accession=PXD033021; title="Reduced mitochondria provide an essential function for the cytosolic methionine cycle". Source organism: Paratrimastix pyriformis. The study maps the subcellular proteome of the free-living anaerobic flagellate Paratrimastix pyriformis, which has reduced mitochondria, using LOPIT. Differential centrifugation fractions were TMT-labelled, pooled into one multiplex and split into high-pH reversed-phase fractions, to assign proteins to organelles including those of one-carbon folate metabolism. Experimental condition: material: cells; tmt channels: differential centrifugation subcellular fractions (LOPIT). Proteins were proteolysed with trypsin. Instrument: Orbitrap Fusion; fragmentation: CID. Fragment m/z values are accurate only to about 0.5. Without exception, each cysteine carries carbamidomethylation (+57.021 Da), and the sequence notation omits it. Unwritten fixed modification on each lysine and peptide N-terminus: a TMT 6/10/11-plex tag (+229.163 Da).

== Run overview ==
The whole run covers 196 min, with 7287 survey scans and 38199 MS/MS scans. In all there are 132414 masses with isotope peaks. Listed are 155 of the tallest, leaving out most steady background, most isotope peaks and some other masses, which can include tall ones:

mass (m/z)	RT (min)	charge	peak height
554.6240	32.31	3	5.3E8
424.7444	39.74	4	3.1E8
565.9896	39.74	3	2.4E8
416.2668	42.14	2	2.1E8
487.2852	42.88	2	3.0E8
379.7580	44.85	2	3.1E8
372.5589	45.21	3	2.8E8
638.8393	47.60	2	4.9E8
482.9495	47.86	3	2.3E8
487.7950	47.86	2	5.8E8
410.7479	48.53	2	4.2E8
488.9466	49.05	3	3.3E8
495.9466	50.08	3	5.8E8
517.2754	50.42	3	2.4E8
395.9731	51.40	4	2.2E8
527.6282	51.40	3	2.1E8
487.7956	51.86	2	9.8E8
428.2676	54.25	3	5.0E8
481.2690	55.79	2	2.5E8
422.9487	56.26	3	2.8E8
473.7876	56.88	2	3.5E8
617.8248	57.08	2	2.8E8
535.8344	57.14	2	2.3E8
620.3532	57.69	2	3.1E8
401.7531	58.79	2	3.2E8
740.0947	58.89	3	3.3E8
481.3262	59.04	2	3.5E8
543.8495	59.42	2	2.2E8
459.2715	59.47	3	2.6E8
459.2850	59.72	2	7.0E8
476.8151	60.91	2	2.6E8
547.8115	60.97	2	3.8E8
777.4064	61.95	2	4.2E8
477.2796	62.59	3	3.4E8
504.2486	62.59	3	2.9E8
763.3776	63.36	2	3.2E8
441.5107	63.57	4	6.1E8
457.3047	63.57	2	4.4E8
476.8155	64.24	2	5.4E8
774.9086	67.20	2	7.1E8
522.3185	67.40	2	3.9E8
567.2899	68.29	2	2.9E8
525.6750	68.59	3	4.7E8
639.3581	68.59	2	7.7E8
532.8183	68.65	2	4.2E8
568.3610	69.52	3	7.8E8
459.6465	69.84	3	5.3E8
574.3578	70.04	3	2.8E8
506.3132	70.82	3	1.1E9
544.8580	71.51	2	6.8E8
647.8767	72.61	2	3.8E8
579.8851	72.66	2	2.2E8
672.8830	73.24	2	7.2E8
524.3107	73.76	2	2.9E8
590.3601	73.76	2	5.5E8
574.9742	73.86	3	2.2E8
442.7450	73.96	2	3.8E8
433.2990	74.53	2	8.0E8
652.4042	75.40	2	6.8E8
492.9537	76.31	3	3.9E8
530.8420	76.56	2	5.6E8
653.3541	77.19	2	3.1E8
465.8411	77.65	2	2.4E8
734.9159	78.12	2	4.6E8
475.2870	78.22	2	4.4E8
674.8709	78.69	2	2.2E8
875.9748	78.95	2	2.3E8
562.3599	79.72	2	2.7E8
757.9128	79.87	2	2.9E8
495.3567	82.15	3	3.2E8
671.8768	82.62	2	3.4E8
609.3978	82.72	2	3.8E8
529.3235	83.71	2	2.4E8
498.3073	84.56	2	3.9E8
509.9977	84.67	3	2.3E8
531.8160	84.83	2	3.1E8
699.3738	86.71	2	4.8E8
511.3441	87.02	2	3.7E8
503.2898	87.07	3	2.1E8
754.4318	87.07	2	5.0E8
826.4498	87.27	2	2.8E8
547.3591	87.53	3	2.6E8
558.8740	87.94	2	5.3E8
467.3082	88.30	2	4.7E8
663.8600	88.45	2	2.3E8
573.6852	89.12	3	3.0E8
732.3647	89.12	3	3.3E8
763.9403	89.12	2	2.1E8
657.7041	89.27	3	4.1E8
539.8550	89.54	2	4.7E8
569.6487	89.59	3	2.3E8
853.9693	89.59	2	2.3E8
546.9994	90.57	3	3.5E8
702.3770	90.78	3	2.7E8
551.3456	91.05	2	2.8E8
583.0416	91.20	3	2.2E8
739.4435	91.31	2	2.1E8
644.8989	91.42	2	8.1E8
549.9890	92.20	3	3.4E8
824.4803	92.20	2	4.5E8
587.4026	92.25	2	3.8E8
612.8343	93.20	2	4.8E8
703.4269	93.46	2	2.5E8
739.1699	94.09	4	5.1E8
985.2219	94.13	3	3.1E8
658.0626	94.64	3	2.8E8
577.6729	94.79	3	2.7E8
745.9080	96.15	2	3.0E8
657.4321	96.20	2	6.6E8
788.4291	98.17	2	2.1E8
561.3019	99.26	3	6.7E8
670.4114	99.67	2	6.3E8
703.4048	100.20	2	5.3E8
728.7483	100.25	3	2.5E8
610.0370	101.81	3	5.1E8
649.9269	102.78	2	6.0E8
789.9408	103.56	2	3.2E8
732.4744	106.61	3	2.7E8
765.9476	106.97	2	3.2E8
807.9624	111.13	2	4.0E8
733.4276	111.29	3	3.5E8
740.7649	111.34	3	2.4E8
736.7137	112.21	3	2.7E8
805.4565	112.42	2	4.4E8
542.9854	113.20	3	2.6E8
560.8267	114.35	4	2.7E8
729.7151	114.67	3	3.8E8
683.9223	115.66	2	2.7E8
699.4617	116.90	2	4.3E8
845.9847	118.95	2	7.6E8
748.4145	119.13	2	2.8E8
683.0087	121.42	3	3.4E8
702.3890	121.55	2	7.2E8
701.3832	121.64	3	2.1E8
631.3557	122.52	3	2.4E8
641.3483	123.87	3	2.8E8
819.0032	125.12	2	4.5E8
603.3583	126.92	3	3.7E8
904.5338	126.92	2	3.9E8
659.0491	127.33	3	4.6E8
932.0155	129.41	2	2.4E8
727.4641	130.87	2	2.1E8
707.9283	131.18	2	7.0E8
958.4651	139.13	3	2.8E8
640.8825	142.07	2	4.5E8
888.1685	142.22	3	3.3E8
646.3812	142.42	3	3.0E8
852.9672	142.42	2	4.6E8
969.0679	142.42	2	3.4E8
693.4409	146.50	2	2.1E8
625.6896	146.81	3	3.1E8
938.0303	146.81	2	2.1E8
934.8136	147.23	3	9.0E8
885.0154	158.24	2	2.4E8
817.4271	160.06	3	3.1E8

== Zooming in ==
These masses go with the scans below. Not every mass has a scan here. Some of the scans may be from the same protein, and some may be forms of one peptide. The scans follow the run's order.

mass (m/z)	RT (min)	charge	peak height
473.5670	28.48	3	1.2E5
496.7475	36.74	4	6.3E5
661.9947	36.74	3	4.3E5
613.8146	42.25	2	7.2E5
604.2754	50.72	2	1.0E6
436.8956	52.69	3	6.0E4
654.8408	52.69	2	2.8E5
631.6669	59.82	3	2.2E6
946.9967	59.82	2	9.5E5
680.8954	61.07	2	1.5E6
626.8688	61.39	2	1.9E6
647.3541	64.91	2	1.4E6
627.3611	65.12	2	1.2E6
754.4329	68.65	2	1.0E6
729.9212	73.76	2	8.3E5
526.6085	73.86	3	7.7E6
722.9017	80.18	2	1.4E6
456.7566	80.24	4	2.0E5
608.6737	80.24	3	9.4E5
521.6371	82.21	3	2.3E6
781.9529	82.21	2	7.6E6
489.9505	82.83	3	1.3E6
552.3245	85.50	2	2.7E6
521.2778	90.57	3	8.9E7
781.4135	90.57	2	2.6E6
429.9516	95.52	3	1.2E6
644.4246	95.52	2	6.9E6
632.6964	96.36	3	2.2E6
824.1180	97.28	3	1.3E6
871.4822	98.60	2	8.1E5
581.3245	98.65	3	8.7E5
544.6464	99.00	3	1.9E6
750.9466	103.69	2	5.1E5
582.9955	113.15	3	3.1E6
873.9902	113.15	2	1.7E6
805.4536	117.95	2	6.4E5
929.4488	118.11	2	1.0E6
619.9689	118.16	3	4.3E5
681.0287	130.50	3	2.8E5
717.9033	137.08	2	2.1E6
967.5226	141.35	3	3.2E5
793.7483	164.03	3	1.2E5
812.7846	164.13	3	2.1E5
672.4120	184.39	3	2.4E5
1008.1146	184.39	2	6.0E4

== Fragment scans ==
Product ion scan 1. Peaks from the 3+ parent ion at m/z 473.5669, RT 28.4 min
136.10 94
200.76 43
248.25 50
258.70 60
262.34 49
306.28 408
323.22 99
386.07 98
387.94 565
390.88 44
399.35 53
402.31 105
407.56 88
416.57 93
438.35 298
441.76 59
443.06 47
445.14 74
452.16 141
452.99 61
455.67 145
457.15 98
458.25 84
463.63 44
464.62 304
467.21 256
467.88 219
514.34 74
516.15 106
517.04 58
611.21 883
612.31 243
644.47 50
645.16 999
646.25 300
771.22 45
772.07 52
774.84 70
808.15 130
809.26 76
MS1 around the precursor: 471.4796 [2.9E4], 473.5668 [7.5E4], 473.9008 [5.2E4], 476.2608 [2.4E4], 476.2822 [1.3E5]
Labelled peaks: 611.21 = y5, 306.28 = y5 2+, 452.16 = y7 2+ +EY, 645.16 = b4, 323.22 = b4 2+, 808.15 = b5 +Y, 443.06 = y7-H2O 2+, 387.94 = y6 2+ or b2, 516.15 = b3 or y8 2+, 136.10 = immonium Y, 612.31 = y5 isotope, 646.25 = b4 isotope, 809.26 = b5 isotope
Assignment: GTQEYPDHSR
Certainty: very high, 99%

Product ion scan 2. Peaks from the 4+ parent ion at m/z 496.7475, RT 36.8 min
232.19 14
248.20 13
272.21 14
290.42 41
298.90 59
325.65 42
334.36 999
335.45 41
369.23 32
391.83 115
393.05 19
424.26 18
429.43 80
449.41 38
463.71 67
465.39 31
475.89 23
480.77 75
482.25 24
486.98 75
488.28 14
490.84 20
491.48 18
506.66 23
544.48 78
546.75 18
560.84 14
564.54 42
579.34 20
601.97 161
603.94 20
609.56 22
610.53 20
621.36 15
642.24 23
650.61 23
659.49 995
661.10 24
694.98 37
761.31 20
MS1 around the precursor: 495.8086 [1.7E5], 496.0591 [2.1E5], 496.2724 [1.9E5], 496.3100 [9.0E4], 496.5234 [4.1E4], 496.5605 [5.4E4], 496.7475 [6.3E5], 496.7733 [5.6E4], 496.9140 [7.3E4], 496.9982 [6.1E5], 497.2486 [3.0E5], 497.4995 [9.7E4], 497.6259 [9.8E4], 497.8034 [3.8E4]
Labelled peaks: 334.36 = y6 2+, 391.83 = y7 2+ +D, 449.41 = y8 2+ +D, 506.66 = y9 2+ +D, 564.54 = y10 2+ +D, 544.48 = b7 2+, 601.97 = b8 2+ +D, 659.49 = b9 2+ +D, 694.98 = b10 2+ +A
Assignment: RLENDDDDDAPARPR
Certainty: very high, 99%

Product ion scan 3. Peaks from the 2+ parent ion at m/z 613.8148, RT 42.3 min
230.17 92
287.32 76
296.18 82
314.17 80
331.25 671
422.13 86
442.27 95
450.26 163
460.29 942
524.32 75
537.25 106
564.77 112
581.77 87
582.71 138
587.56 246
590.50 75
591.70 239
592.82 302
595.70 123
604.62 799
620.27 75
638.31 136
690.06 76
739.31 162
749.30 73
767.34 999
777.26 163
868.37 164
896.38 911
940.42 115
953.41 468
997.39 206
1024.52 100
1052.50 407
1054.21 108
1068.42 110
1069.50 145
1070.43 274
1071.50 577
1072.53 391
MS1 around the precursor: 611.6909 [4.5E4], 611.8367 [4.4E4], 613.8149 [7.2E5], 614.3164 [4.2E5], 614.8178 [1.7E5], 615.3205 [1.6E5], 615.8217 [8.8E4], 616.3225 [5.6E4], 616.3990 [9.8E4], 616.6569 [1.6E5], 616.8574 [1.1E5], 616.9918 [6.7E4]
Labelled peaks: 331.25 = y3 +GVR, 460.29 = y4 +E, 777.26 = y7 +STE, 940.42 = y8 +Y, 287.32 = b1 +G, 450.26 = b2 +Y, 537.25 = b3 +S, 638.31 = b4 +T, 767.34 = b5 +E, 896.38 = b6 +E, 953.41 = b7 +G, 1052.50 = b8 +V, 314.17 = y3-NH3, 442.27 = y4-H2O, 620.27 = b4-H2O, 749.30 = b5-H2O, 422.13 = a2, 868.37 = a6, 1024.52 = a8, 604.62 = p-H2O 2+
Assignment: GYSTEEGVR
Certainty: very high, 99%

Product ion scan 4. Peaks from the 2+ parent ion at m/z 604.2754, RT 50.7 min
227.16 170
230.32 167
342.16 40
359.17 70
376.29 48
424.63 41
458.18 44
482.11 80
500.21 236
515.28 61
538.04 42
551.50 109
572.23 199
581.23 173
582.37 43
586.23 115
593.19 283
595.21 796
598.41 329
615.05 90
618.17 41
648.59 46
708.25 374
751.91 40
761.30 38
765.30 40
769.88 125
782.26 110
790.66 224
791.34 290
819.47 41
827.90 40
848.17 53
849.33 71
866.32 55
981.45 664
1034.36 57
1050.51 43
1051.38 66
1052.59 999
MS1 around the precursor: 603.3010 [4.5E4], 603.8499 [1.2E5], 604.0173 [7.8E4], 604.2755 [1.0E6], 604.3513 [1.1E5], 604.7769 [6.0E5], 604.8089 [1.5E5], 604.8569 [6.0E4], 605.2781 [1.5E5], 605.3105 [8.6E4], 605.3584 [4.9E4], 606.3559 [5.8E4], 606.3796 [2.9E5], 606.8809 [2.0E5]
Labelled peaks: 227.16 = y2 +AH, 342.16 = y3 +D, 500.21 = y5 +GT, 615.05 = y6 +D, 593.19 = b3 +TFD, 708.25 = b4 +D, 765.30 = b5 +G, 866.32 = b6 +T, 981.45 = b7 +D, 1052.59 = b8 +A, 482.11 = y5-H2O, 1034.36 = b8-H2O, 595.21 = p-H2O 2+
Assignment: TFDDGTDAH
Certainty: very high, 99%

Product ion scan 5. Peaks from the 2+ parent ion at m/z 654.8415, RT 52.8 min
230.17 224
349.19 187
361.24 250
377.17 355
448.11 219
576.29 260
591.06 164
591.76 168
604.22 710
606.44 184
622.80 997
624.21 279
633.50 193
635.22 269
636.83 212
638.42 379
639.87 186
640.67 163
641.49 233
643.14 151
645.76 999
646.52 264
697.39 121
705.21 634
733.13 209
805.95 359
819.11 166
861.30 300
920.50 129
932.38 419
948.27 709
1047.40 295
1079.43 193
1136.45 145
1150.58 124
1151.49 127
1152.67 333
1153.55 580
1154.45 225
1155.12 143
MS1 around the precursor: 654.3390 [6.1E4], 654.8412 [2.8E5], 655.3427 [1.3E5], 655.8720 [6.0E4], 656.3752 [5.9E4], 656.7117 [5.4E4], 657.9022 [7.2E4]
Labelled peaks: 361.24 = y3 +VSR, 604.22 = y6 +GGE, 733.13 = y7 +E, 861.30 = y8 +Q, 932.38 = y9 +A, 377.17 = b1 +F, 448.11 = b2 +A, 576.29 = b3 +Q, 705.21 = b4 +E, 948.27 = b7 +GGE, 1047.40 = b8 +V, 349.19 = a1, 645.76 = p-H2O 2+
Assignment: FAQEGGEVSR
Certainty: very high, 99%

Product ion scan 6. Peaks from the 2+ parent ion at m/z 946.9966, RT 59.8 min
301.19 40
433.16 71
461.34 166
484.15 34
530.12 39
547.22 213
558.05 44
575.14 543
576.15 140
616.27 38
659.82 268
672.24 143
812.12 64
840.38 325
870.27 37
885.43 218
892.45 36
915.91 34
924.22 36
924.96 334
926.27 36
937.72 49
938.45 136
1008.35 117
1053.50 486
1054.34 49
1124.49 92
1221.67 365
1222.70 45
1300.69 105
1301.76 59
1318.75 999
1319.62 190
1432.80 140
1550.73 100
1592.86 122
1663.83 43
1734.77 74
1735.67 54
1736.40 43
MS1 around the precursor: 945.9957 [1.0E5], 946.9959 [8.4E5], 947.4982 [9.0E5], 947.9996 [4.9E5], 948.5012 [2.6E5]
Labelled peaks: 616.27 = y6, 885.43 = y9 +PTA, 1053.50 = y11 +PA, 1124.49 = y12 +A, 1221.67 = y13 +P, 1318.75 = y14 +P, 659.82 = y14 2+, 1432.80 = y15 +N, 1592.86 = y16 +C, 301.19 = b1 +A, 461.34 = b2 +C, 575.14 = b3 +N, 672.24 = b4 +P, 840.38 = b6 +PA, 1008.35 = b8 +PA, 1550.73 = b14, 1300.69 = y14-H2O, 558.05 = b3-NH3, 433.16 = a2, 547.22 = a3, 576.15 = b3 isotope, 1054.34 = y11 isotope, 1222.70 = y13 isotope, 1319.62 = y14 isotope
Assignment: ACNPPAPAPTAATTPAR
Certainty: very high, 99%

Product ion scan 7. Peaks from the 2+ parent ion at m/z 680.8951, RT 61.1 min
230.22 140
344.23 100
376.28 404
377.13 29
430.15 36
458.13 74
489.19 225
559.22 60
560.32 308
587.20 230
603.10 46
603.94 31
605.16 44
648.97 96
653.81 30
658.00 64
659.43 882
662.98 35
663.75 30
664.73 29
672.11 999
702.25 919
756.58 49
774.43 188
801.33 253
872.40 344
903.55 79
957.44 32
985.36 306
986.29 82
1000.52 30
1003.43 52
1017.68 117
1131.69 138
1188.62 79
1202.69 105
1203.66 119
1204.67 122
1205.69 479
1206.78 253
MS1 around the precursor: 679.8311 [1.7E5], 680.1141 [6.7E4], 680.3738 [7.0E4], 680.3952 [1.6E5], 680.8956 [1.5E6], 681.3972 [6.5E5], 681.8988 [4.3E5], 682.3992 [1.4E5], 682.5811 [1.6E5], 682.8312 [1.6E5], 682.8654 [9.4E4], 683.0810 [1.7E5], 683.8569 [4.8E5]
Labelled peaks: 376.28 = y1 +K, 489.19 = y2 +I, 560.32 = y3 +A, 659.43 = y4 +V, 774.43 = y5 +D, 903.55 = y6 +E, 1017.68 = y7 +N, 344.23 = b1 +N, 458.13 = b2 +N, 587.20 = b3 +E, 702.25 = b4 +D, 801.33 = b5 +V, 872.40 = b6 +A, 985.36 = b7 +I, 756.58 = y5-H2O, 1000.52 = y7-NH3, 430.15 = a2, 559.22 = a3, 957.44 = a7, 672.11 = p-H2O 2+, 377.13 = y1 isotope, 986.29 = b7 isotope
Assignment: NNEDVAIK
Certainty: very high, 99%

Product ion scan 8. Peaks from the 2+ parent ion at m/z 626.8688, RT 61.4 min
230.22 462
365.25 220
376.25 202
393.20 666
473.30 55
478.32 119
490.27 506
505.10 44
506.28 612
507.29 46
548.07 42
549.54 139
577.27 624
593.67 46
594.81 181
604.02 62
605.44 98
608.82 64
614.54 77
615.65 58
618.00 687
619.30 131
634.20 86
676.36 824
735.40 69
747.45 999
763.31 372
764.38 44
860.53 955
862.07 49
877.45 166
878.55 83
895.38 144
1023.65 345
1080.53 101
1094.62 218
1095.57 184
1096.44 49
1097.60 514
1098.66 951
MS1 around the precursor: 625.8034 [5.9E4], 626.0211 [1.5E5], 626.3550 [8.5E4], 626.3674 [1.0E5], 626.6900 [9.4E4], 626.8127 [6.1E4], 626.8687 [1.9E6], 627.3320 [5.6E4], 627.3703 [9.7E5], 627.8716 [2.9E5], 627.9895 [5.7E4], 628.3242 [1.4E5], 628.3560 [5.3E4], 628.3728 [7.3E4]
Labelled peaks: 376.25 = y1 +K, 490.27 = y2 +N, 619.30 = y3 +E, 676.36 = y4 +G, 747.45 = y5 +A, 860.53 = y6 +L, 393.20 = b1 +Y, 506.28 = b2 +L, 577.27 = b3 +A, 763.31 = b5 +GE, 877.45 = b6 +N, 473.30 = y2-NH3, 365.25 = a1, 478.32 = a2, 735.40 = a5, 618.00 = p-H2O 2+, 507.29 = b2 isotope, 764.38 = b5 isotope, 878.55 = b6 isotope
Assignment: YLAGENK
Certainty: very high, 99%

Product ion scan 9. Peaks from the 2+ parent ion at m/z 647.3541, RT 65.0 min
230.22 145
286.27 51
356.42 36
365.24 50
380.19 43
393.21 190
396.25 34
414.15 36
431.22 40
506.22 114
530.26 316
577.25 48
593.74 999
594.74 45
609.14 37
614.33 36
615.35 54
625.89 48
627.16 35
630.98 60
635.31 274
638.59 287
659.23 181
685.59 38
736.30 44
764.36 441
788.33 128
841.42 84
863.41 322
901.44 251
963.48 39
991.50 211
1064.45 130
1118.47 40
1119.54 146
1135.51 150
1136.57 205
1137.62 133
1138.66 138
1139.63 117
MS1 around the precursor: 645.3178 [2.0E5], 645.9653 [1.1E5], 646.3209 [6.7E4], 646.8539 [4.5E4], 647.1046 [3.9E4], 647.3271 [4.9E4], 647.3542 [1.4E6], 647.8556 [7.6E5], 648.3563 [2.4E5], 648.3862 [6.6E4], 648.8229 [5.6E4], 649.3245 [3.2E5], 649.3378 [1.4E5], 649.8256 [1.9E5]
Labelled peaks: 431.22 = y3 +QQR, 530.26 = y4 +V, 659.23 = y5 +E, 788.33 = y6 +E, 901.44 = y7 +L, 393.21 = b1 +Y, 506.22 = b2 +L, 635.31 = b3 +E, 764.36 = b4 +E, 863.41 = b5 +V, 991.50 = b6 +Q, 1119.54 = b7 +Q, 414.15 = y3-NH3, 365.24 = a1, 736.30 = a4, 963.48 = a6, 638.59 = p-H2O 2+
Assignment: YLEEVQQR
Certainty: very high, 99%

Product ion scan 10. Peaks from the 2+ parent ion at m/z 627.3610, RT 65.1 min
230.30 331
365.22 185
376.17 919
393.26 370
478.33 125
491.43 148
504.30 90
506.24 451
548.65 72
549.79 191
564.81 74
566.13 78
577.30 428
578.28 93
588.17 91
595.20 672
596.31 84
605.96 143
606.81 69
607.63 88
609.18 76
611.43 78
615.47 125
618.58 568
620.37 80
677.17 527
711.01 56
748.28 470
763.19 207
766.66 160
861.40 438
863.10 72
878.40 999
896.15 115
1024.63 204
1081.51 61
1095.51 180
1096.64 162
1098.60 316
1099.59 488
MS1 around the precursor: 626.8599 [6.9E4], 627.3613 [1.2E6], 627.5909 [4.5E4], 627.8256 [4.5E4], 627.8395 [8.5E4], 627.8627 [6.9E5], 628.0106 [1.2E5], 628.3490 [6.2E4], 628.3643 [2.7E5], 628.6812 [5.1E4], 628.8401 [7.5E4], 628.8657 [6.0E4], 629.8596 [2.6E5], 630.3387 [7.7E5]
Relative to scan 8, this peptide measures about 0.98 Da heavier. The peaks in common include that scan's b1, b2, b3 and y1.
Labelled peaks: 376.17 = y1 +K, 491.43 = y2 +N[Deamidated], 620.37 = y3 +E, 677.17 = y4 +G, 748.28 = y5 +A, 861.40 = y6 +L, 393.26 = b1 +Y, 506.24 = b2 +L, 577.30 = b3 +A, 878.40 = b6 +GEN[Deamidated], 365.22 = a1, 478.33 = a2, 618.58 = p-H2O 2+, 578.28 = b3 isotope
Assignment: YLAGEN[Deamidated]K
Certainty: very high, 99%

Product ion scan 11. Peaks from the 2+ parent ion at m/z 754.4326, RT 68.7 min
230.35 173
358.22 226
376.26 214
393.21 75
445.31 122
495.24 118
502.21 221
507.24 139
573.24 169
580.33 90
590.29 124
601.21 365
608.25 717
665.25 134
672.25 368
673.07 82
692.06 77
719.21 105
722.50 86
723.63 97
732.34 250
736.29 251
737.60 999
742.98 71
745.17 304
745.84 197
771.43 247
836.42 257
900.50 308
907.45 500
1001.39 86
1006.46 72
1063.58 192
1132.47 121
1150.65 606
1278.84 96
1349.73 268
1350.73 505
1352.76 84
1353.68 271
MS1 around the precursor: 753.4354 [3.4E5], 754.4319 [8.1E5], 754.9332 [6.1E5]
Labelled peaks: 376.26 = y1 +K, 507.24 = y2 +M, 608.25 = y3 +T, 836.42 = y5 +VE, 907.45 = y6 +A, 1006.46 = y7 +V, 1063.58 = y8 +G, 1150.65 = y9 +S, 358.22 = b1 +Q, 445.31 = b2 +S, 502.21 = b3 +G, 601.21 = b4 +V, 672.25 = b5 +A, 771.43 = b6 +V, 900.50 = b7 +E, 1001.39 = b8 +T, 1132.47 = b9 +M, 590.29 = y3-H2O, 573.24 = a4, 745.17 = p-H2O 2+, 673.07 = b5 isotope
Assignment: QSGVAVETMK
Certainty: very high, 99%

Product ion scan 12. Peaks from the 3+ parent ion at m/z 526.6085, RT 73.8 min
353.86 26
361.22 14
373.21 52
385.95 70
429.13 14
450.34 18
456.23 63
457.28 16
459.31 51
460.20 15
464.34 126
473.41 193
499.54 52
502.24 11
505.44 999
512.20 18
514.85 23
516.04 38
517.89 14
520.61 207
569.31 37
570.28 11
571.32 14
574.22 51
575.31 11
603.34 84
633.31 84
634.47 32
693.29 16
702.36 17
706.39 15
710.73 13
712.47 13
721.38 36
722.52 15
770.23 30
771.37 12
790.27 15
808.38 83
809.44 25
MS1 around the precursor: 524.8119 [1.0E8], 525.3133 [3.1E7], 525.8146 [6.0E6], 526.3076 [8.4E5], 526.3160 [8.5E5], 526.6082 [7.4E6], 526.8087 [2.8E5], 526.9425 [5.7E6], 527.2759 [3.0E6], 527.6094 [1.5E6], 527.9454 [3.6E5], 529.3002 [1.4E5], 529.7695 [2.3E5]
Labelled peaks: 373.21 = y3 +PTR, 633.31 = y5 +IM[Oxidation], 770.23 = y6 +H, 385.95 = y6 2+, 574.22 = b3 +MVN, 721.38 = b4 +F, 808.38 = b5 +S, 473.41 = b6 2+ +H, 603.34 = b8 2+ +IM[Oxidation], 464.34 = b6-H2O 2+, 575.31 = b3 isotope, 634.47 = y5 isotope, 722.52 = b4 isotope, 771.37 = y6 isotope, 809.44 = b5 isotope
Assignment: MVNFSHIM[Oxidation]PTR
Certainty: very high, 99%

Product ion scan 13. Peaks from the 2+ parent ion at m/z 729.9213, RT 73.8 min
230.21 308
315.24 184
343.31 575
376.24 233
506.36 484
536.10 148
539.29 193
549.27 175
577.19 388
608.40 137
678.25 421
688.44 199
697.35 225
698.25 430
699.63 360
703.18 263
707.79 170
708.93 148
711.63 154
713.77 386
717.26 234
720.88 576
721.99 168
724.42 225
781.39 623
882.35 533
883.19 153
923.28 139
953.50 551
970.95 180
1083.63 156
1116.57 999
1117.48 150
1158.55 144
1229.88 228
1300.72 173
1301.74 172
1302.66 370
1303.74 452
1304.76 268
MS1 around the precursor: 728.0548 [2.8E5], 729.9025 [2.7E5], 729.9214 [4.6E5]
Labelled peaks: 376.24 = y1 +K, 539.29 = y2 +Y, 724.42 = y5 +GGA, 781.39 = y6 +G, 882.35 = y7 +T, 953.50 = y8 +A, 1116.57 = y9 +Y, 343.31 = b1 +I, 506.36 = b2 +Y, 577.19 = b3 +A, 678.25 = b4 +T, 1083.63 = b9, 315.24 = a1, 549.27 = a3, 720.88 = p-H2O 2+, 883.19 = y7 isotope, 1117.48 = y9 isotope
Assignment: IYATGGGAYK
Certainty: very high, 99%

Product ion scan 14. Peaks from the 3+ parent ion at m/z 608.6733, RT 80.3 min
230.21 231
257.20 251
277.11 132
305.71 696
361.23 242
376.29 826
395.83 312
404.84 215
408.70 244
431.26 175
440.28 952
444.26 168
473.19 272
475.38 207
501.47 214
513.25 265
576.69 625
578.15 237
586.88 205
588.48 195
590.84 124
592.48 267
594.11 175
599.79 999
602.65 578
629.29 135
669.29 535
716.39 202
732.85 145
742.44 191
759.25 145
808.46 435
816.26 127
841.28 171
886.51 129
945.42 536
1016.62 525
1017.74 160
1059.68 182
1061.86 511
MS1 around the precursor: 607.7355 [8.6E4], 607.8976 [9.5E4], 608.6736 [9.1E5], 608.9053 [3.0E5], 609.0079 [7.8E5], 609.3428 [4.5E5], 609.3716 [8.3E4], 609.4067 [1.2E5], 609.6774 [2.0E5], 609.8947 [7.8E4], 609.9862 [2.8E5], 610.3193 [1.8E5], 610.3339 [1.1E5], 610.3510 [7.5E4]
Labelled peaks: 376.29 = y1 +K, 513.25 = y2 +H, 257.20 = y2 2+, 305.71 = y3 2+ +P, 808.46 = y5 +PT, 404.84 = y5 2+, 440.28 = y6 2+ +A, 578.15 = y8 2+ +FE, 444.26 = b2 +DV, 669.29 = b4 +PQ, 816.26 = b5 +F, 408.70 = b5 2+, 945.42 = b6 +E, 473.19 = b6 2+, 1016.62 = b7 +A, 431.26 = y6-H2O 2+, 602.65 = p-H2O 3+, 1017.74 = b7 isotope
Assignment: DVPQFEAPTPHK
Certainty: very high, 99%

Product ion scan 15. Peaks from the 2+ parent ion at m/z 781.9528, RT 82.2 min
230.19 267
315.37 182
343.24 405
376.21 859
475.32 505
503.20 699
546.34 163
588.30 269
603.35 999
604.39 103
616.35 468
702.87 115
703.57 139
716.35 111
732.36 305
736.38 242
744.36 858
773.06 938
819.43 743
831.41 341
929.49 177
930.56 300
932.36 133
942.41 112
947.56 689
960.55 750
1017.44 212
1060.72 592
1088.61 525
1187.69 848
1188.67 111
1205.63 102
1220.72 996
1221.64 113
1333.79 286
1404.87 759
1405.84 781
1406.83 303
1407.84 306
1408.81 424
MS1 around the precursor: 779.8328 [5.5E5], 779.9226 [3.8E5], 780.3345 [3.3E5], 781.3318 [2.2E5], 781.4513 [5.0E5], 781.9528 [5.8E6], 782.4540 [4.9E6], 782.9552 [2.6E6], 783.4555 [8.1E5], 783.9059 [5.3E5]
Labelled peaks: 376.21 = y1 +K, 475.32 = y2 +V, 546.34 = y3 +A, 603.35 = y4 +G, 732.36 = y5 +E, 819.43 = y6 +S, 947.56 = y7 +Q, 1060.72 = y8 +I, 1220.72 = y9 +C, 343.24 = b1 +L, 503.20 = b2 +C, 616.35 = b3 +I, 744.36 = b4 +Q, 831.41 = b5 +S, 960.55 = b6 +E, 1017.44 = b7 +G, 1088.61 = b8 +A, 1187.69 = b9 +V, 929.49 = y7-H2O, 942.41 = b6-H2O, 315.37 = a1, 588.30 = a3, 716.35 = a4, 773.06 = p-H2O 2+, 604.39 = y4 isotope, 1188.67 = b9 isotope, 1221.64 = y9 isotope
Assignment: LCIQSEGAVK
Certainty: very high, 99%

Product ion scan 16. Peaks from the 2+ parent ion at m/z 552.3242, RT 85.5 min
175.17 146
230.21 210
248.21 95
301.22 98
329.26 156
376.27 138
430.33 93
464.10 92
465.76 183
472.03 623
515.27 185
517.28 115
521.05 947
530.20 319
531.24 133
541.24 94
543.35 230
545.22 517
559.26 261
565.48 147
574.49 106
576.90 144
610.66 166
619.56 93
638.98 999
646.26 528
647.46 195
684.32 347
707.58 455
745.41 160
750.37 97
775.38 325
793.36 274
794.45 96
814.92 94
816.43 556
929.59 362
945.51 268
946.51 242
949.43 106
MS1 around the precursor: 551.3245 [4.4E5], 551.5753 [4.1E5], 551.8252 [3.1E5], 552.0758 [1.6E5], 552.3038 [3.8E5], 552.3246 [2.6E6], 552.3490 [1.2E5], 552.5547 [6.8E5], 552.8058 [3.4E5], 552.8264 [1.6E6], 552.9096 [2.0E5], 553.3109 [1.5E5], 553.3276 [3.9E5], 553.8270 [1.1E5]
Labelled peaks: 175.17 = y1 +R, 545.22 = y4 +WAI, 775.38 = y6 +TE, 329.26 = b1 +V, 430.33 = b2 +T, 559.26 = b3 +E, 745.41 = b4 +W, 816.43 = b5 +A, 929.59 = b6 +I, 541.24 = b3-H2O, 301.22 = a1, 543.35 = p-H2O 2+
Assignment: VTEWAIR
Certainty: high, 90%

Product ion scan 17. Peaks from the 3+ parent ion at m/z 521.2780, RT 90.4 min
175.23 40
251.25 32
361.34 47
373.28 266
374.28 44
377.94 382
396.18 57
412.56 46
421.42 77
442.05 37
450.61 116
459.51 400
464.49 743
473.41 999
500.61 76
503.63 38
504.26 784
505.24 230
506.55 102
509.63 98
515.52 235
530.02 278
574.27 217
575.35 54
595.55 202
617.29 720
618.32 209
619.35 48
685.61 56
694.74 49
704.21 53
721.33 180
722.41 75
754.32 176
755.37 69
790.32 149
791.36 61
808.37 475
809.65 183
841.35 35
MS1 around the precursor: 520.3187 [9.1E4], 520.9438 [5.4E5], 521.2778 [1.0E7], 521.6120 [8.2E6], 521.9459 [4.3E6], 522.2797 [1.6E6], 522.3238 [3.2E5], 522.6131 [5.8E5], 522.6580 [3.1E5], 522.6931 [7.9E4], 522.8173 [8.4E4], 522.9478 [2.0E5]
Compared with scan 12, this peptide measures about 15.99 Da lighter. The peaks in common include that scan's b3, b4, b5, b6 2+ and y3. Shifted by that mass, divided by the ion's charge: that scan's b8 2+ to 595.55, y5 to 617.29, y6 to 754.32, y6 2+ to 377.94.
Labelled peaks: 373.28 = y3 +PTR, 504.26 = y4 +M, 617.29 = y5 +I, 754.32 = y6 +H, 377.94 = y6 2+, 841.35 = y7 +S, 421.42 = y7 2+, 574.27 = b3 +MVN, 721.33 = b4 +F, 808.37 = b5 +S, 473.41 = b6 2+ +H, 530.02 = b7 2+ +I, 595.55 = b8 2+ +M, 790.32 = b5-H2O, 515.52 = p-H2O 3+, 374.28 = y3 isotope, 505.24 = y4 isotope, 575.35 = b3 isotope, 618.32 = y5 isotope, 722.41 = b4 isotope, 755.37 = y6 isotope
Assignment: MVNFSHIMPTR
Certainty: very high, 99%

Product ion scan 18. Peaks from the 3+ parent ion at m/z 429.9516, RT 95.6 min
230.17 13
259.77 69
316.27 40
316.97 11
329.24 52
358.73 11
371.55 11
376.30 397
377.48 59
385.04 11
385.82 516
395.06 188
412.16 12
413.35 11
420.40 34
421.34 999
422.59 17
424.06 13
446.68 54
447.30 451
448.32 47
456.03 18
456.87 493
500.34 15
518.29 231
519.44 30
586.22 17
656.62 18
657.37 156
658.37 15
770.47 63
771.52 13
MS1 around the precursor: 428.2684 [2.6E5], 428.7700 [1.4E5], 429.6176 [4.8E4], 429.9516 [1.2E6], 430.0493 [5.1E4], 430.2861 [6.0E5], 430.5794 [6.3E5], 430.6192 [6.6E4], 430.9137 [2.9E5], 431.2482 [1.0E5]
Labelled peaks: 376.30 = y1 +K, 447.30 = y2 +A, 518.29 = y3 +A, 259.77 = y3 2+, 329.24 = b1 +V, 770.47 = b6, 385.82 = b6 2+, 421.34 = b7 2+ +A, 456.87 = b8 2+ +A, 377.48 = y1 isotope, 448.32 = y2 isotope, 519.44 = y3 isotope, 771.52 = b6 isotope
Assignment: VSLGIAAAK
Certainty: high, 95%

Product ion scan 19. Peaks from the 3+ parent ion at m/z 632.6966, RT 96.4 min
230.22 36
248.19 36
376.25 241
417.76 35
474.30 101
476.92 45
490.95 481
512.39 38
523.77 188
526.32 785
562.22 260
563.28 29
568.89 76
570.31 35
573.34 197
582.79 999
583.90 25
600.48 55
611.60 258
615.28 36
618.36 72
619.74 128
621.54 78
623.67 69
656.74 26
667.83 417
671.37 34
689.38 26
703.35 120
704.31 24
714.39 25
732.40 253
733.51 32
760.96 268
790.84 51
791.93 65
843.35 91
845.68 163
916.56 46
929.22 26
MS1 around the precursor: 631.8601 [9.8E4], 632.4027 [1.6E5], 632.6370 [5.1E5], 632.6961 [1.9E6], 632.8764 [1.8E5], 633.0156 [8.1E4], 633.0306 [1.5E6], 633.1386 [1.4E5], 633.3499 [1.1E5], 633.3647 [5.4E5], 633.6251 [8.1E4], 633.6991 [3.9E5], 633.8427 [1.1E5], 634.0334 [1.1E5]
Labelled peaks: 376.25 = y1 +K, 562.22 = y3 +AD, 732.40 = y5 +VA, 845.68 = y6 +L, 916.56 = y7 +A, 843.35 = b6, 490.95 = b7 2+ +H, 526.32 = b8 2+ +A, 582.79 = b9 2+ +L, 667.83 = b11 2+ +VA, 703.35 = b12 2+ +A, 760.96 = b13 2+ +D, 474.30 = y2-NH3, 615.28 = y4-H2O, 563.28 = y3 isotope, 733.51 = y5 isotope
Assignment: AAGVWEHALVAADK
Certainty: very high, 98%

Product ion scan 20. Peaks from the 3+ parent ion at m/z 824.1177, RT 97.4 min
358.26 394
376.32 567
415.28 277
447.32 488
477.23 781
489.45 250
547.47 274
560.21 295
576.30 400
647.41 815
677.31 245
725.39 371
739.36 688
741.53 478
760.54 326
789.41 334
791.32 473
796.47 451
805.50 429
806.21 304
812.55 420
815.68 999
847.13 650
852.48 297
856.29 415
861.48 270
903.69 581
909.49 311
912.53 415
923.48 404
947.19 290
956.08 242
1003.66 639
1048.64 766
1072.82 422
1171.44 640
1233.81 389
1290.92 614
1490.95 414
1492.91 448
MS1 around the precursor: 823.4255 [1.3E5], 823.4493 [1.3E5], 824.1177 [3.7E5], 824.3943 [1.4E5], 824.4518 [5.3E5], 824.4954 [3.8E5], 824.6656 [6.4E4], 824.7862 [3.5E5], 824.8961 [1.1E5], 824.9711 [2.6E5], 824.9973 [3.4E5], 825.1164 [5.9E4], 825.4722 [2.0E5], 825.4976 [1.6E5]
Labelled peaks: 376.32 = y1 +K, 447.32 = y2 +A, 560.21 = y3 +L, 647.41 = y4 +S, 760.54 = y5 +I, 861.48 = y6 +T, 725.39 = y11 2+, 789.41 = y12 2+ +E, 547.47 = b8 2+, 677.31 = b10 2+ +ME, 741.53 = b11 2+ +Q, 805.50 = b12 2+ +Q, 856.29 = b13 2+ +T, 912.53 = b14 2+ +I, 956.08 = b15 2+ +S, 358.26 = y1-H2O, 947.19 = b15-H2O 2+
Assignment: DQVAIHEAMEQQTISLAK
Certainty: very high, 99%

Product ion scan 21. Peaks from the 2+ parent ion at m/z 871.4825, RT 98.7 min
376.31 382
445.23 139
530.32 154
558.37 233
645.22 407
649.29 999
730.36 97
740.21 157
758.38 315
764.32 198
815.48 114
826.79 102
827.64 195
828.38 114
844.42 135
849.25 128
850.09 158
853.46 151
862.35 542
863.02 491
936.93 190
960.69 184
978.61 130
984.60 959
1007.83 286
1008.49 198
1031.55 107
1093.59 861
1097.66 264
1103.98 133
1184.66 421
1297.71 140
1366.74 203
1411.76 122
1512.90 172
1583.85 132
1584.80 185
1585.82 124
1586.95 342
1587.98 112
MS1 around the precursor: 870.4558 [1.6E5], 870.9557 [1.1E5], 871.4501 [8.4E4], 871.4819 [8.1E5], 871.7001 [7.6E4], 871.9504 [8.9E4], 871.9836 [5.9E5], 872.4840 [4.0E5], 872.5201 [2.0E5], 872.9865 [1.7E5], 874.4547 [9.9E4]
Labelled peaks: 376.31 = y1 +K, 649.29 = y3 +CI, 764.32 = y4 +D, 984.60 = y6 +GY, 1097.66 = y7 +I, 1184.66 = y8 +S, 1297.71 = y9 +L, 1411.76 = y10 +N, 445.23 = b2 +TN, 558.37 = b3 +L, 645.22 = b4 +S, 758.38 = b5 +I, 815.48 = b6 +G, 978.61 = b7 +Y, 1093.59 = b8 +D, 1366.74 = b10 +CI, 960.69 = b7-H2O, 530.32 = a3, 862.35 = p-H2O 2+
Assignment: TNLSIGYDCIK
Certainty: very high, 99%

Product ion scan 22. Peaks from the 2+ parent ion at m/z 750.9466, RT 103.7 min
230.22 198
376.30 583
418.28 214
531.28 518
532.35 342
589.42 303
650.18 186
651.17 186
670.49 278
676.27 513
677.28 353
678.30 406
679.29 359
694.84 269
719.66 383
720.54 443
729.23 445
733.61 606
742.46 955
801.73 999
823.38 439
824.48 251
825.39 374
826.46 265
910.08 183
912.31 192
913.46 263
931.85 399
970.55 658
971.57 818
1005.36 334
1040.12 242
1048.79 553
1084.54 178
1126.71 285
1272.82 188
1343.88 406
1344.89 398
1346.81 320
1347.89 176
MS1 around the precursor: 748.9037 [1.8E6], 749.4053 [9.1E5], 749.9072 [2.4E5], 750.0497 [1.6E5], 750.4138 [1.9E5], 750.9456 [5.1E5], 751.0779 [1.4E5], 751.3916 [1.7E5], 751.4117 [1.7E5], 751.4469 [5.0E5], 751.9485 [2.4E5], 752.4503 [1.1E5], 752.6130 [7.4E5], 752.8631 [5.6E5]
Labelled peaks: 376.30 = y1 +K, 589.42 = y4 +GGV, 676.27 = y5 +S, 823.38 = y6 +F, 970.55 = y7 +F, 418.28 = b2 +ST, 531.28 = b3 +I, 678.30 = b4 +F, 825.39 = b5 +F, 912.31 = b6 +S, 650.18 = a4, 824.48 = y6 isotope
Assignment: STIFFSGGVK
Certainty: very high, 99%

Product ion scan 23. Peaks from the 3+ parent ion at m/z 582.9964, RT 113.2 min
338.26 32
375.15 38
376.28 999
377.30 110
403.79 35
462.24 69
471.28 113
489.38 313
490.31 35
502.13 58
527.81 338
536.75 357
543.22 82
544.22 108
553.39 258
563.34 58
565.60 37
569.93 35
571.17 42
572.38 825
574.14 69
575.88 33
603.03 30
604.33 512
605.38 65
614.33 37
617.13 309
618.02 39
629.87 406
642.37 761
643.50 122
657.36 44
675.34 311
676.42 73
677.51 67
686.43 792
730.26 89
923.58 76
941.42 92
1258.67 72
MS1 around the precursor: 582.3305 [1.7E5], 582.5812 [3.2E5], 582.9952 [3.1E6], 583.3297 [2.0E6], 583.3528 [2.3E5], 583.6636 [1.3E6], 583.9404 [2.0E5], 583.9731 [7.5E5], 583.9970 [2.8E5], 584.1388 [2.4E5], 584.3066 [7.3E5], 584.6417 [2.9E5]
Labelled peaks: 376.28 = y1 +K, 489.38 = y2 +L, 604.33 = y3 +D, 675.34 = y4 +A, 338.26 = y4 2+, 403.79 = y5 2+ +M, 553.39 = y8 2+ +PDS, 603.03 = y9 2+ +V, 543.22 = b3 +DVV, 642.37 = b4 +V, 941.42 = b7 +PDS, 536.75 = b8 2+ +M, 572.38 = b9 2+ +A, 1258.67 = b10 +D, 629.87 = b10 2+, 686.43 = b11 2+ +L, 657.36 = y4-H2O, 544.22 = y8-H2O 2+, 462.24 = b7-H2O 2+, 527.81 = b8-H2O 2+, 563.34 = b9-H2O 2+, 614.33 = a4, 471.28 = b7 2+ or y2-H2O, 377.30 = y1 isotope, 490.31 = y2 isotope, 605.38 = y3 isotope, 643.50 = b4 isotope, 676.42 = y4 isotope
Assignment: DVVVPDSMADLK
Certainty: very high, 99%

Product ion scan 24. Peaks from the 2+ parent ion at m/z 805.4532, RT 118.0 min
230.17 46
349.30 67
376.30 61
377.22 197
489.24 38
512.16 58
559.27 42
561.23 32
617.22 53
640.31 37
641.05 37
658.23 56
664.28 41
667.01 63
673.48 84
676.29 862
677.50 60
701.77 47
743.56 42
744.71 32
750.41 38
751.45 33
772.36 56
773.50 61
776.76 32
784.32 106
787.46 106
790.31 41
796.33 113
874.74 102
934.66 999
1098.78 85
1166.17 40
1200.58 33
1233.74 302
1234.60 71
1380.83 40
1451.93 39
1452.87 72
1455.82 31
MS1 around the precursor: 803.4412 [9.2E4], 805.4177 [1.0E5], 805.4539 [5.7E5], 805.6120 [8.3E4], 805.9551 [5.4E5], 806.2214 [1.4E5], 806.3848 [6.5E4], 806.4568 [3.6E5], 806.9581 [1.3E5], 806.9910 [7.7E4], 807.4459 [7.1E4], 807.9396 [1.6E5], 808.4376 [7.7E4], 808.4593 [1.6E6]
Labelled peaks: 376.30 = y1 +K, 489.24 = y2 +L, 750.41 = y4 +NF, 934.66 = y6 +PS, 1233.74 = y9 +PSD, 377.22 = b1 +F, 561.23 = b3 +PS, 676.29 = b4 +D, 773.50 = b5 +P, 1234.60 = b9, 658.23 = b4-H2O, 349.30 = a1, 796.33 = p-H2O 2+
Assignment: FPSDPSNFLK
Certainty: very high, 99%

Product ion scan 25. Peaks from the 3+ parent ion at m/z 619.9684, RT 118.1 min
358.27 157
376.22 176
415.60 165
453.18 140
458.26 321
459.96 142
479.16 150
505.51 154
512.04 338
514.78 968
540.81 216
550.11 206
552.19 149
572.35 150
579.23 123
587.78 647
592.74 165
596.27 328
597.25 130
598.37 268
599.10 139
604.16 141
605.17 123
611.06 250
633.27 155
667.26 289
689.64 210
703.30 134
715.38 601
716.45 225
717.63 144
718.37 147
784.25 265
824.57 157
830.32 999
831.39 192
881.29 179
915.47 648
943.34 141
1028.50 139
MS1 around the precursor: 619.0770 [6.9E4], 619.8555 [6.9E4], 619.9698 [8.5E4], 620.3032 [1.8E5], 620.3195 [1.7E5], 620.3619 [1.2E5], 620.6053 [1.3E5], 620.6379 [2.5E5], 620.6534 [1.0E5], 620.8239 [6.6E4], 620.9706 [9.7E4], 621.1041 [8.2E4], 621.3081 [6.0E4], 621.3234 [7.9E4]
Labelled peaks: 453.18 = y3 +DYR, 552.19 = y4 +V, 667.26 = y5 +D, 830.32 = y6 +Y, 415.60 = y6 2+, 943.34 = y7 +I, 572.35 = b3 +NID, 784.25 = b5 +PD, 915.47 = b6 +M, 458.26 = b6 2+, 1028.50 = b7 +I, 514.78 = b7 2+, 596.27 = b8 2+ +Y, 703.30 = b10 2+ +DV, 831.39 = y6 isotope
Assignment: NIDPDMIYDVDYR
Certainty: very high, 99%

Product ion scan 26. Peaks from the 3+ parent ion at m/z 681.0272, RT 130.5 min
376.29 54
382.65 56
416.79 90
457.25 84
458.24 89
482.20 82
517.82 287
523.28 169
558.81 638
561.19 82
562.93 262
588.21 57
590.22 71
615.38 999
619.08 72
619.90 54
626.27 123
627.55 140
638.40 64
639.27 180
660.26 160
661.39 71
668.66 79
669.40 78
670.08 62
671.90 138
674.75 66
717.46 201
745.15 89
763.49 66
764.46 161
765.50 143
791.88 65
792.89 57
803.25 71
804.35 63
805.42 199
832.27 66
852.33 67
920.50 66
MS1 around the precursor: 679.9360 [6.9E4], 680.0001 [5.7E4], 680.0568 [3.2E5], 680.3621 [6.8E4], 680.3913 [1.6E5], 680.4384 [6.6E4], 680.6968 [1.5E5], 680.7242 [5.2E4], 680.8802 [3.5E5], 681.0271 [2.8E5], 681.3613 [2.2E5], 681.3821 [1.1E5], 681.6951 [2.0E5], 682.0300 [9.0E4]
Labelled peaks: 805.42 = y7, 920.50 = y8 +D, 457.25 = b3 +AGV, 517.82 = b8 2+, 561.19 = b9 2+ +S, 619.08 = b10 2+ +D
Assignment: AGVEVFMASDPTLGVYR
Certainty: high, 90%

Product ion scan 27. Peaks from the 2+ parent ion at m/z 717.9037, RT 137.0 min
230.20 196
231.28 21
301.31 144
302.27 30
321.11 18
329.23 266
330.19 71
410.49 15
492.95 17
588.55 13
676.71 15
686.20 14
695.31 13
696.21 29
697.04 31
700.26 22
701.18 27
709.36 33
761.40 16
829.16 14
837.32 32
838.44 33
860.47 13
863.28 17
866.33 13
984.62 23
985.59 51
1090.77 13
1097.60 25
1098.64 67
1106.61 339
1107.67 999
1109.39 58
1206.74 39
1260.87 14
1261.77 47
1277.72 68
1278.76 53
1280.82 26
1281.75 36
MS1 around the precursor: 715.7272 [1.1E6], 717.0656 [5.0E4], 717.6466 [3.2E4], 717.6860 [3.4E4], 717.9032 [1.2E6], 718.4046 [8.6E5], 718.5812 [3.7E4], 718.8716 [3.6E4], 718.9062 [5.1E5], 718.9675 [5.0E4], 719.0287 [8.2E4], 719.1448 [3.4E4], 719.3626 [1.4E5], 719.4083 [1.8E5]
Labelled peaks: 1106.61 = y8, 329.23 = b1 +V, 837.32 = b5, 984.62 = b6 +F, 1097.60 = b7 +L, 301.31 = a1
Assignment: VPFTYFLYR
Certainty: very high, 99%

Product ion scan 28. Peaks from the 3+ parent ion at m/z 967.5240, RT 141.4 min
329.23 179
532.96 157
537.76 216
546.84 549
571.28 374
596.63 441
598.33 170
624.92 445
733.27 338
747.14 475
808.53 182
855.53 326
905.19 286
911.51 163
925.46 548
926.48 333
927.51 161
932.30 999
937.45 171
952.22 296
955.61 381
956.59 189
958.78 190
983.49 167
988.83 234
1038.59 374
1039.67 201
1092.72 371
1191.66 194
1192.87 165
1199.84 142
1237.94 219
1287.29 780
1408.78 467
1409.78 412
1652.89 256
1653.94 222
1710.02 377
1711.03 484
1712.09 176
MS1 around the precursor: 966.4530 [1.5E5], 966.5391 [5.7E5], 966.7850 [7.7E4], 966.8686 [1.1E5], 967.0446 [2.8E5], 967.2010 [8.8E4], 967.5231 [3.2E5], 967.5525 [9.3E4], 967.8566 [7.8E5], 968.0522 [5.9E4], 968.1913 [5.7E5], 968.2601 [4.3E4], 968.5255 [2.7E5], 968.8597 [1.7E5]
Labelled peaks: 329.23 = y3 +PGR, 598.33 = y6 +GLV, 925.46 = y9 +PTE, 1038.59 = y10 +I, 1408.78 = y14, 1652.89 = y16 +PF, 1710.02 = y17 +G, 855.53 = y17 2+, 905.19 = y18 2+ +V, 571.28 = b3 +EVL, 955.61 = b6 +PWT, 1092.72 = b7 +H, 546.84 = b7 2+, 1191.66 = b8 +V, 596.63 = b8 2+, 624.92 = b9 2+ +G, 747.14 = b11 2+ +PF, 932.30 = b15 2+, 988.83 = b16 2+ +I, 937.45 = b6-H2O, 926.48 = y9 isotope, 956.59 = b6 isotope, 1039.67 = y10 isotope, 1409.78 = y14 isotope, 1653.94 = y16 isotope, 1711.03 = y17 isotope
Assignment: EVLPWTHVGPFPSADIPTEGLVPGR
Certainty: high, 90%

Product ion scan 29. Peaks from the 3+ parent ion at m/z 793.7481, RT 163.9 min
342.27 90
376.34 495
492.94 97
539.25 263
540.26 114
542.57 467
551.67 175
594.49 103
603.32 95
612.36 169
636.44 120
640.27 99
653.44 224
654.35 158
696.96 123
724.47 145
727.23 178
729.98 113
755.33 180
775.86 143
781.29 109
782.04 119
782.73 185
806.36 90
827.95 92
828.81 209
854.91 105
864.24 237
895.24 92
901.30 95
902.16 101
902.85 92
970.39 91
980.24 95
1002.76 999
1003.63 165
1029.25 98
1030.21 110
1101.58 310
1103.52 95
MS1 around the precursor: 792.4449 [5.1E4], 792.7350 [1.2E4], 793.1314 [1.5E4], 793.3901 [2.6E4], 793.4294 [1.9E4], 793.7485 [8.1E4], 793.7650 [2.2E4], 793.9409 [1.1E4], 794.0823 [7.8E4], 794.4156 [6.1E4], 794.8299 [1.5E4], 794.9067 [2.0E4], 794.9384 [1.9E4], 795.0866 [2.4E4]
Labelled peaks: 376.34 = y1 +K, 539.25 = y2 +Y, 653.44 = y3 +N, 724.47 = y4 +A, 612.36 = b4, 1101.58 = b9, 551.67 = b9 2+, 864.24 = b14 2+, 1002.76 = b16 2+ +NY, 636.44 = y3-NH3, 492.94 = b8-H2O 2+, 542.57 = b9-H2O 2+, 540.26 = y2 isotope
Assignment: GPVEAAFTVYEDFANYK
Certainty: very high, 99%

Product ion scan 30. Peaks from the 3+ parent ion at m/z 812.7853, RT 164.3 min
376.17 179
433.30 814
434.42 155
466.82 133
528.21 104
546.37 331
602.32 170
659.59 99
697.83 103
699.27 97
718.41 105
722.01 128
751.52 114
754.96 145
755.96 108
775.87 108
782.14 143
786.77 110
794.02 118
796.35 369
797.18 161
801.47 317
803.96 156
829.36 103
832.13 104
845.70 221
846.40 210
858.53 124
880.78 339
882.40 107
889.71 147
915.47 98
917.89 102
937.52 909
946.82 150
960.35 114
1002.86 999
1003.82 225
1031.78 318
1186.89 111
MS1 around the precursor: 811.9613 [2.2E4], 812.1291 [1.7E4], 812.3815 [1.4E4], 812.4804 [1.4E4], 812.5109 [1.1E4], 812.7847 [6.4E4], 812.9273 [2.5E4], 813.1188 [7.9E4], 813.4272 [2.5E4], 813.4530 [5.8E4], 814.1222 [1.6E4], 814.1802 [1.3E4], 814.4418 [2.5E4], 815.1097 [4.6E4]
Labelled peaks: 376.17 = y1 +K, 433.30 = y2 +G, 546.37 = y3 +I, 659.59 = y4 +L, 845.70 = y6 +VS, 829.36 = b5, 960.35 = b6 +M, 602.32 = b8 2+ +DQ, 796.35 = b11 2+ +FQI, 846.40 = b12 2+ +V, 889.71 = b13 2+ +S, 1002.86 = b15 2+ +LI, 880.78 = b13-H2O 2+, 801.47 = a5, 434.42 = y2 isotope
Assignment: ANEVWMDQFQIVSLIGK
Certainty: high, 95%

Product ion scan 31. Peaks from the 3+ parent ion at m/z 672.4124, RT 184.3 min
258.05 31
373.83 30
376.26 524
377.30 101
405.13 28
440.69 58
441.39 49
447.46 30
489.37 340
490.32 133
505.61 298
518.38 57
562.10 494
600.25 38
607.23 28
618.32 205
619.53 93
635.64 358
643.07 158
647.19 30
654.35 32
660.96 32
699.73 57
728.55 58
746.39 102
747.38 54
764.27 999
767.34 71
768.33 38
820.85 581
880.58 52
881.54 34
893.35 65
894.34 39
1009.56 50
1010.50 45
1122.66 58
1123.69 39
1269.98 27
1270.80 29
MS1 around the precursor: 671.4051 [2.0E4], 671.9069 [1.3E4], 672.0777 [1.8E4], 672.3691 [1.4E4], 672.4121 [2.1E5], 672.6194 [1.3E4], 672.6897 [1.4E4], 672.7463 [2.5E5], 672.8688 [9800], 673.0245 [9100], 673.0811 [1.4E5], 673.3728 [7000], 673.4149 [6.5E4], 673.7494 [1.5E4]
Labelled peaks: 376.26 = y1 +K, 489.37 = y2 +L, 618.32 = y3 +E, 746.39 = y4 +Q, 373.83 = y4 2+, 893.35 = y5 +F, 447.46 = y5 2+, 654.35 = b4, 767.34 = b5 +L, 880.58 = b6 +L, 440.69 = b6 2+, 1009.56 = b7 +E, 505.61 = b7 2+, 1122.66 = b8 +L, 562.10 = b8 2+, 635.64 = b9 2+ +F, 764.27 = b11 2+ +QE, 820.85 = b12 2+ +L, 600.25 = y3-H2O, 377.30 = y1 isotope, 490.32 = y2 isotope, 747.38 = y4 isotope, 768.33 = b5 isotope, 881.54 = b6 isotope, 894.34 = y5 isotope, 1123.69 = b8 isotope
Assignment: EVPVLLELFQELK
Certainty: very high, 99%

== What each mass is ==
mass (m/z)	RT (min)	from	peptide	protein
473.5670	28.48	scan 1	GTQEYPDHSR	MORN repeat-containing protein 3 (A0ABQ8UV72)
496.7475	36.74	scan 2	RLENDDDDDAPARPR	Transcription factor MBF1 (A0ABQ8UAS5)
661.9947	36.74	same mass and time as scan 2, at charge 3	RLENDDDDDAPARPR	Transcription factor MBF1 (A0ABQ8UAS5)
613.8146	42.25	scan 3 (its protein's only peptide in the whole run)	GYSTEEGVR	LSM8 (rests on one peptide)
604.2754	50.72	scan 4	TFDDGTDAH	60S ribosomal protein RL27 (A0ABQ8UVH3)
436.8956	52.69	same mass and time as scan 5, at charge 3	FAQEGGEVSR	DNA replication licensing factor MCM6 (A0ABQ8UM58)
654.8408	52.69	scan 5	FAQEGGEVSR	DNA replication licensing factor MCM6 (A0ABQ8UM58)
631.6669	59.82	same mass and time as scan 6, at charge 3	ACNPPAPAPTAATTPAR	Nucleoporin protein Ndc1-Nup (A0ABQ8UEA3)
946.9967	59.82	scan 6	ACNPPAPAPTAATTPAR	Nucleoporin protein Ndc1-Nup (A0ABQ8UEA3)
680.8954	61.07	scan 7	NNEDVAIK	dual-specificity kinase (A0ABQ8USH9)
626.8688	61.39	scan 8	YLAGENK	60S ribosomal protein RL27 (A0ABQ8UVH3)
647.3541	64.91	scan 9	YLEEVQQR	MORN repeat-containing protein 3 (A0ABQ8UV72)
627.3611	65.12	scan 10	YLAGEN[Deamidated]K	60S ribosomal protein RL27 (A0ABQ8UVH3)
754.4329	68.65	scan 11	QSGVAVETMK	Transcription factor MBF1 (A0ABQ8UAS5)
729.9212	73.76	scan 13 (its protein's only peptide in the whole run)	IYATGGGAYK	Pantothenate kinase 2 (A0ABQ8UMB0) (rests on one peptide)
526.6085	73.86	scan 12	MVNFSHIM[Oxidation]PTR	60S ribosomal protein RL27 (A0ABQ8UVH3)
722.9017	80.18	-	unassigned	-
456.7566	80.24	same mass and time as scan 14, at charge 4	DVPQFEAPTPHK	Uncharacterized protein (A0ABQ8US03)
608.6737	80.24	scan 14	DVPQFEAPTPHK	Uncharacterized protein (A0ABQ8US03)
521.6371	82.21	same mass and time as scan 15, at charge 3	LCIQSEGAVK	Cathepsin B (A0ABQ8UJB0)
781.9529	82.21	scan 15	LCIQSEGAVK	Cathepsin B (A0ABQ8UJB0)
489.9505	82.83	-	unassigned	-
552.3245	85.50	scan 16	VTEWAIR	Nucleoporin protein Ndc1-Nup (A0ABQ8UEA3)
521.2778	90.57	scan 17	MVNFSHIMPTR	60S ribosomal protein RL27 (A0ABQ8UVH3)
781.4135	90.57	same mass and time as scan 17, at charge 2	MVNFSHIMPTR	60S ribosomal protein RL27 (A0ABQ8UVH3)
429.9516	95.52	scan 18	VSLGIAAAK	Uncharacterized protein (A0ABQ8US03)
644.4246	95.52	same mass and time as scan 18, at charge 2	VSLGIAAAK	Uncharacterized protein (A0ABQ8US03)
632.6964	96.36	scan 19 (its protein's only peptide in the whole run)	AAGVWEHALVAADK	Uncharacterized protein (A0ABQ8UGF6) (rests on one peptide)
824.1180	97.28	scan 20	DQVAIHEAMEQQTISLAK	DNA replication licensing factor MCM6 (A0ABQ8UM58)
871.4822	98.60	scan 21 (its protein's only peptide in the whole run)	TNLSIGYDCIK	Bardet-Biedl syndrome 5 protein (A0ABQ8UEG5) (rests on one peptide)
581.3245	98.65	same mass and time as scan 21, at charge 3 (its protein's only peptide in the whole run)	TNLSIGYDCIK	Bardet-Biedl syndrome 5 protein (A0ABQ8UEG5) (rests on one peptide)
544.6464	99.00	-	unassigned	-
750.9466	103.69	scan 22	STIFFSGGVK	MORN repeat-containing protein 3 (A0ABQ8UV72)
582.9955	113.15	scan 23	DVVVPDSMADLK	60S ribosomal protein RL27 (A0ABQ8UVH3)
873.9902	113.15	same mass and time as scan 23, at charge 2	DVVVPDSMADLK	60S ribosomal protein RL27 (A0ABQ8UVH3)
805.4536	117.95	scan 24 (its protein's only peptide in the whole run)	FPSDPSNFLK	Uncharacterized protein (A0ABQ8UN09) (rests on one peptide)
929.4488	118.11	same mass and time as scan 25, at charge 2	NIDPDMIYDVDYR	Fibronectin type-III domain-containing protein (A0ABQ8UJH4)
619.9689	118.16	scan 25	NIDPDMIYDVDYR	Fibronectin type-III domain-containing protein (A0ABQ8UJH4)
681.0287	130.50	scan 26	AGVEVFMASDPTLGVYR	CULlin protein 1 (A0ABQ8U736)
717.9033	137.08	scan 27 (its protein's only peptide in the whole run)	VPFTYFLYR	Transmembrane protein 56 (A0ABQ8UP87) (rests on one peptide)
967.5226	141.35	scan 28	EVLPWTHVGPFPSADIPTEGLVPGR	Fibronectin type-III domain-containing protein (A0ABQ8UJH4)
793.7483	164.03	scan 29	GPVEAAFTVYEDFANYK	Cathepsin B (A0ABQ8UJB0)
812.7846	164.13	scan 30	ANEVWMDQFQIVSLIGK	dual-specificity kinase (A0ABQ8USH9)
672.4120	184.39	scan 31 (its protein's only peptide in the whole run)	EVPVLLELFQELK	Endonuclease V (A0ABQ8UHR3) (rests on one peptide)
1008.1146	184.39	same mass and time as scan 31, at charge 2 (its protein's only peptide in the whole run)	EVPVLLELFQELK	Endonuclease V (A0ABQ8UHR3) (rests on one peptide)

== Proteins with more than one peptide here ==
- Scans 1, 9 and 22: 3 peptides of MORN repeat-containing protein 3 (PAPYR_236, A0ABQ8UV72). These scans cover residues 27-36, 50-59 and 279-286 of its 323 residues.
- Scans 2 and 11: 2 peptides of Transcription factor MBF1 (PAPYR_9064, A0ABQ8UAS5). These scans cover residues 46-55 and 75-89 of its 154 residues.
- Scans 4, 8, 10, 12, 17 and 23: 4 peptides of 60S ribosomal protein RL27 (PAPYR_1098, A0ABQ8UVH3). These scans cover residues 27-35, 73-83, 92-103 and 120-126 of its 134 residues.
- Scans 5 and 20: 2 peptides of DNA replication licensing factor MCM6 (PAPYR_5824, A0ABQ8UM58). These scans cover residues 237-254 and 643-652 of its 840 residues.
- Scans 6 and 16: 2 peptides of Nucleoporin protein Ndc1-Nup (PAPYR_6953, A0ABQ8UEA3). These scans cover residues 449-465 and 779-785 of its 922 residues.
- Scans 7 and 30: 2 peptides of dual-specificity kinase (PAPYR_1970, A0ABQ8USH9). These scans cover residues 161-177 and 191-198 of its 870 residues.
- Scans 14 and 18: 2 peptides of Uncharacterized protein (PAPYR_3317, A0ABQ8US03). These scans cover residues 158-169 and 705-713 of its 719 residues.
- Scans 15 and 29: 2 peptides of Cathepsin B (PAPYR_4851, A0ABQ8UJB0). These scans cover residues 115-124 and 223-239 of its 308 residues.
- Scans 25 and 28: 2 peptides of Fibronectin type-III domain-containing protein (PAPYR_7667, A0ABQ8UJH4). These scans cover residues 507-531 and 603-615 of its 680 residues.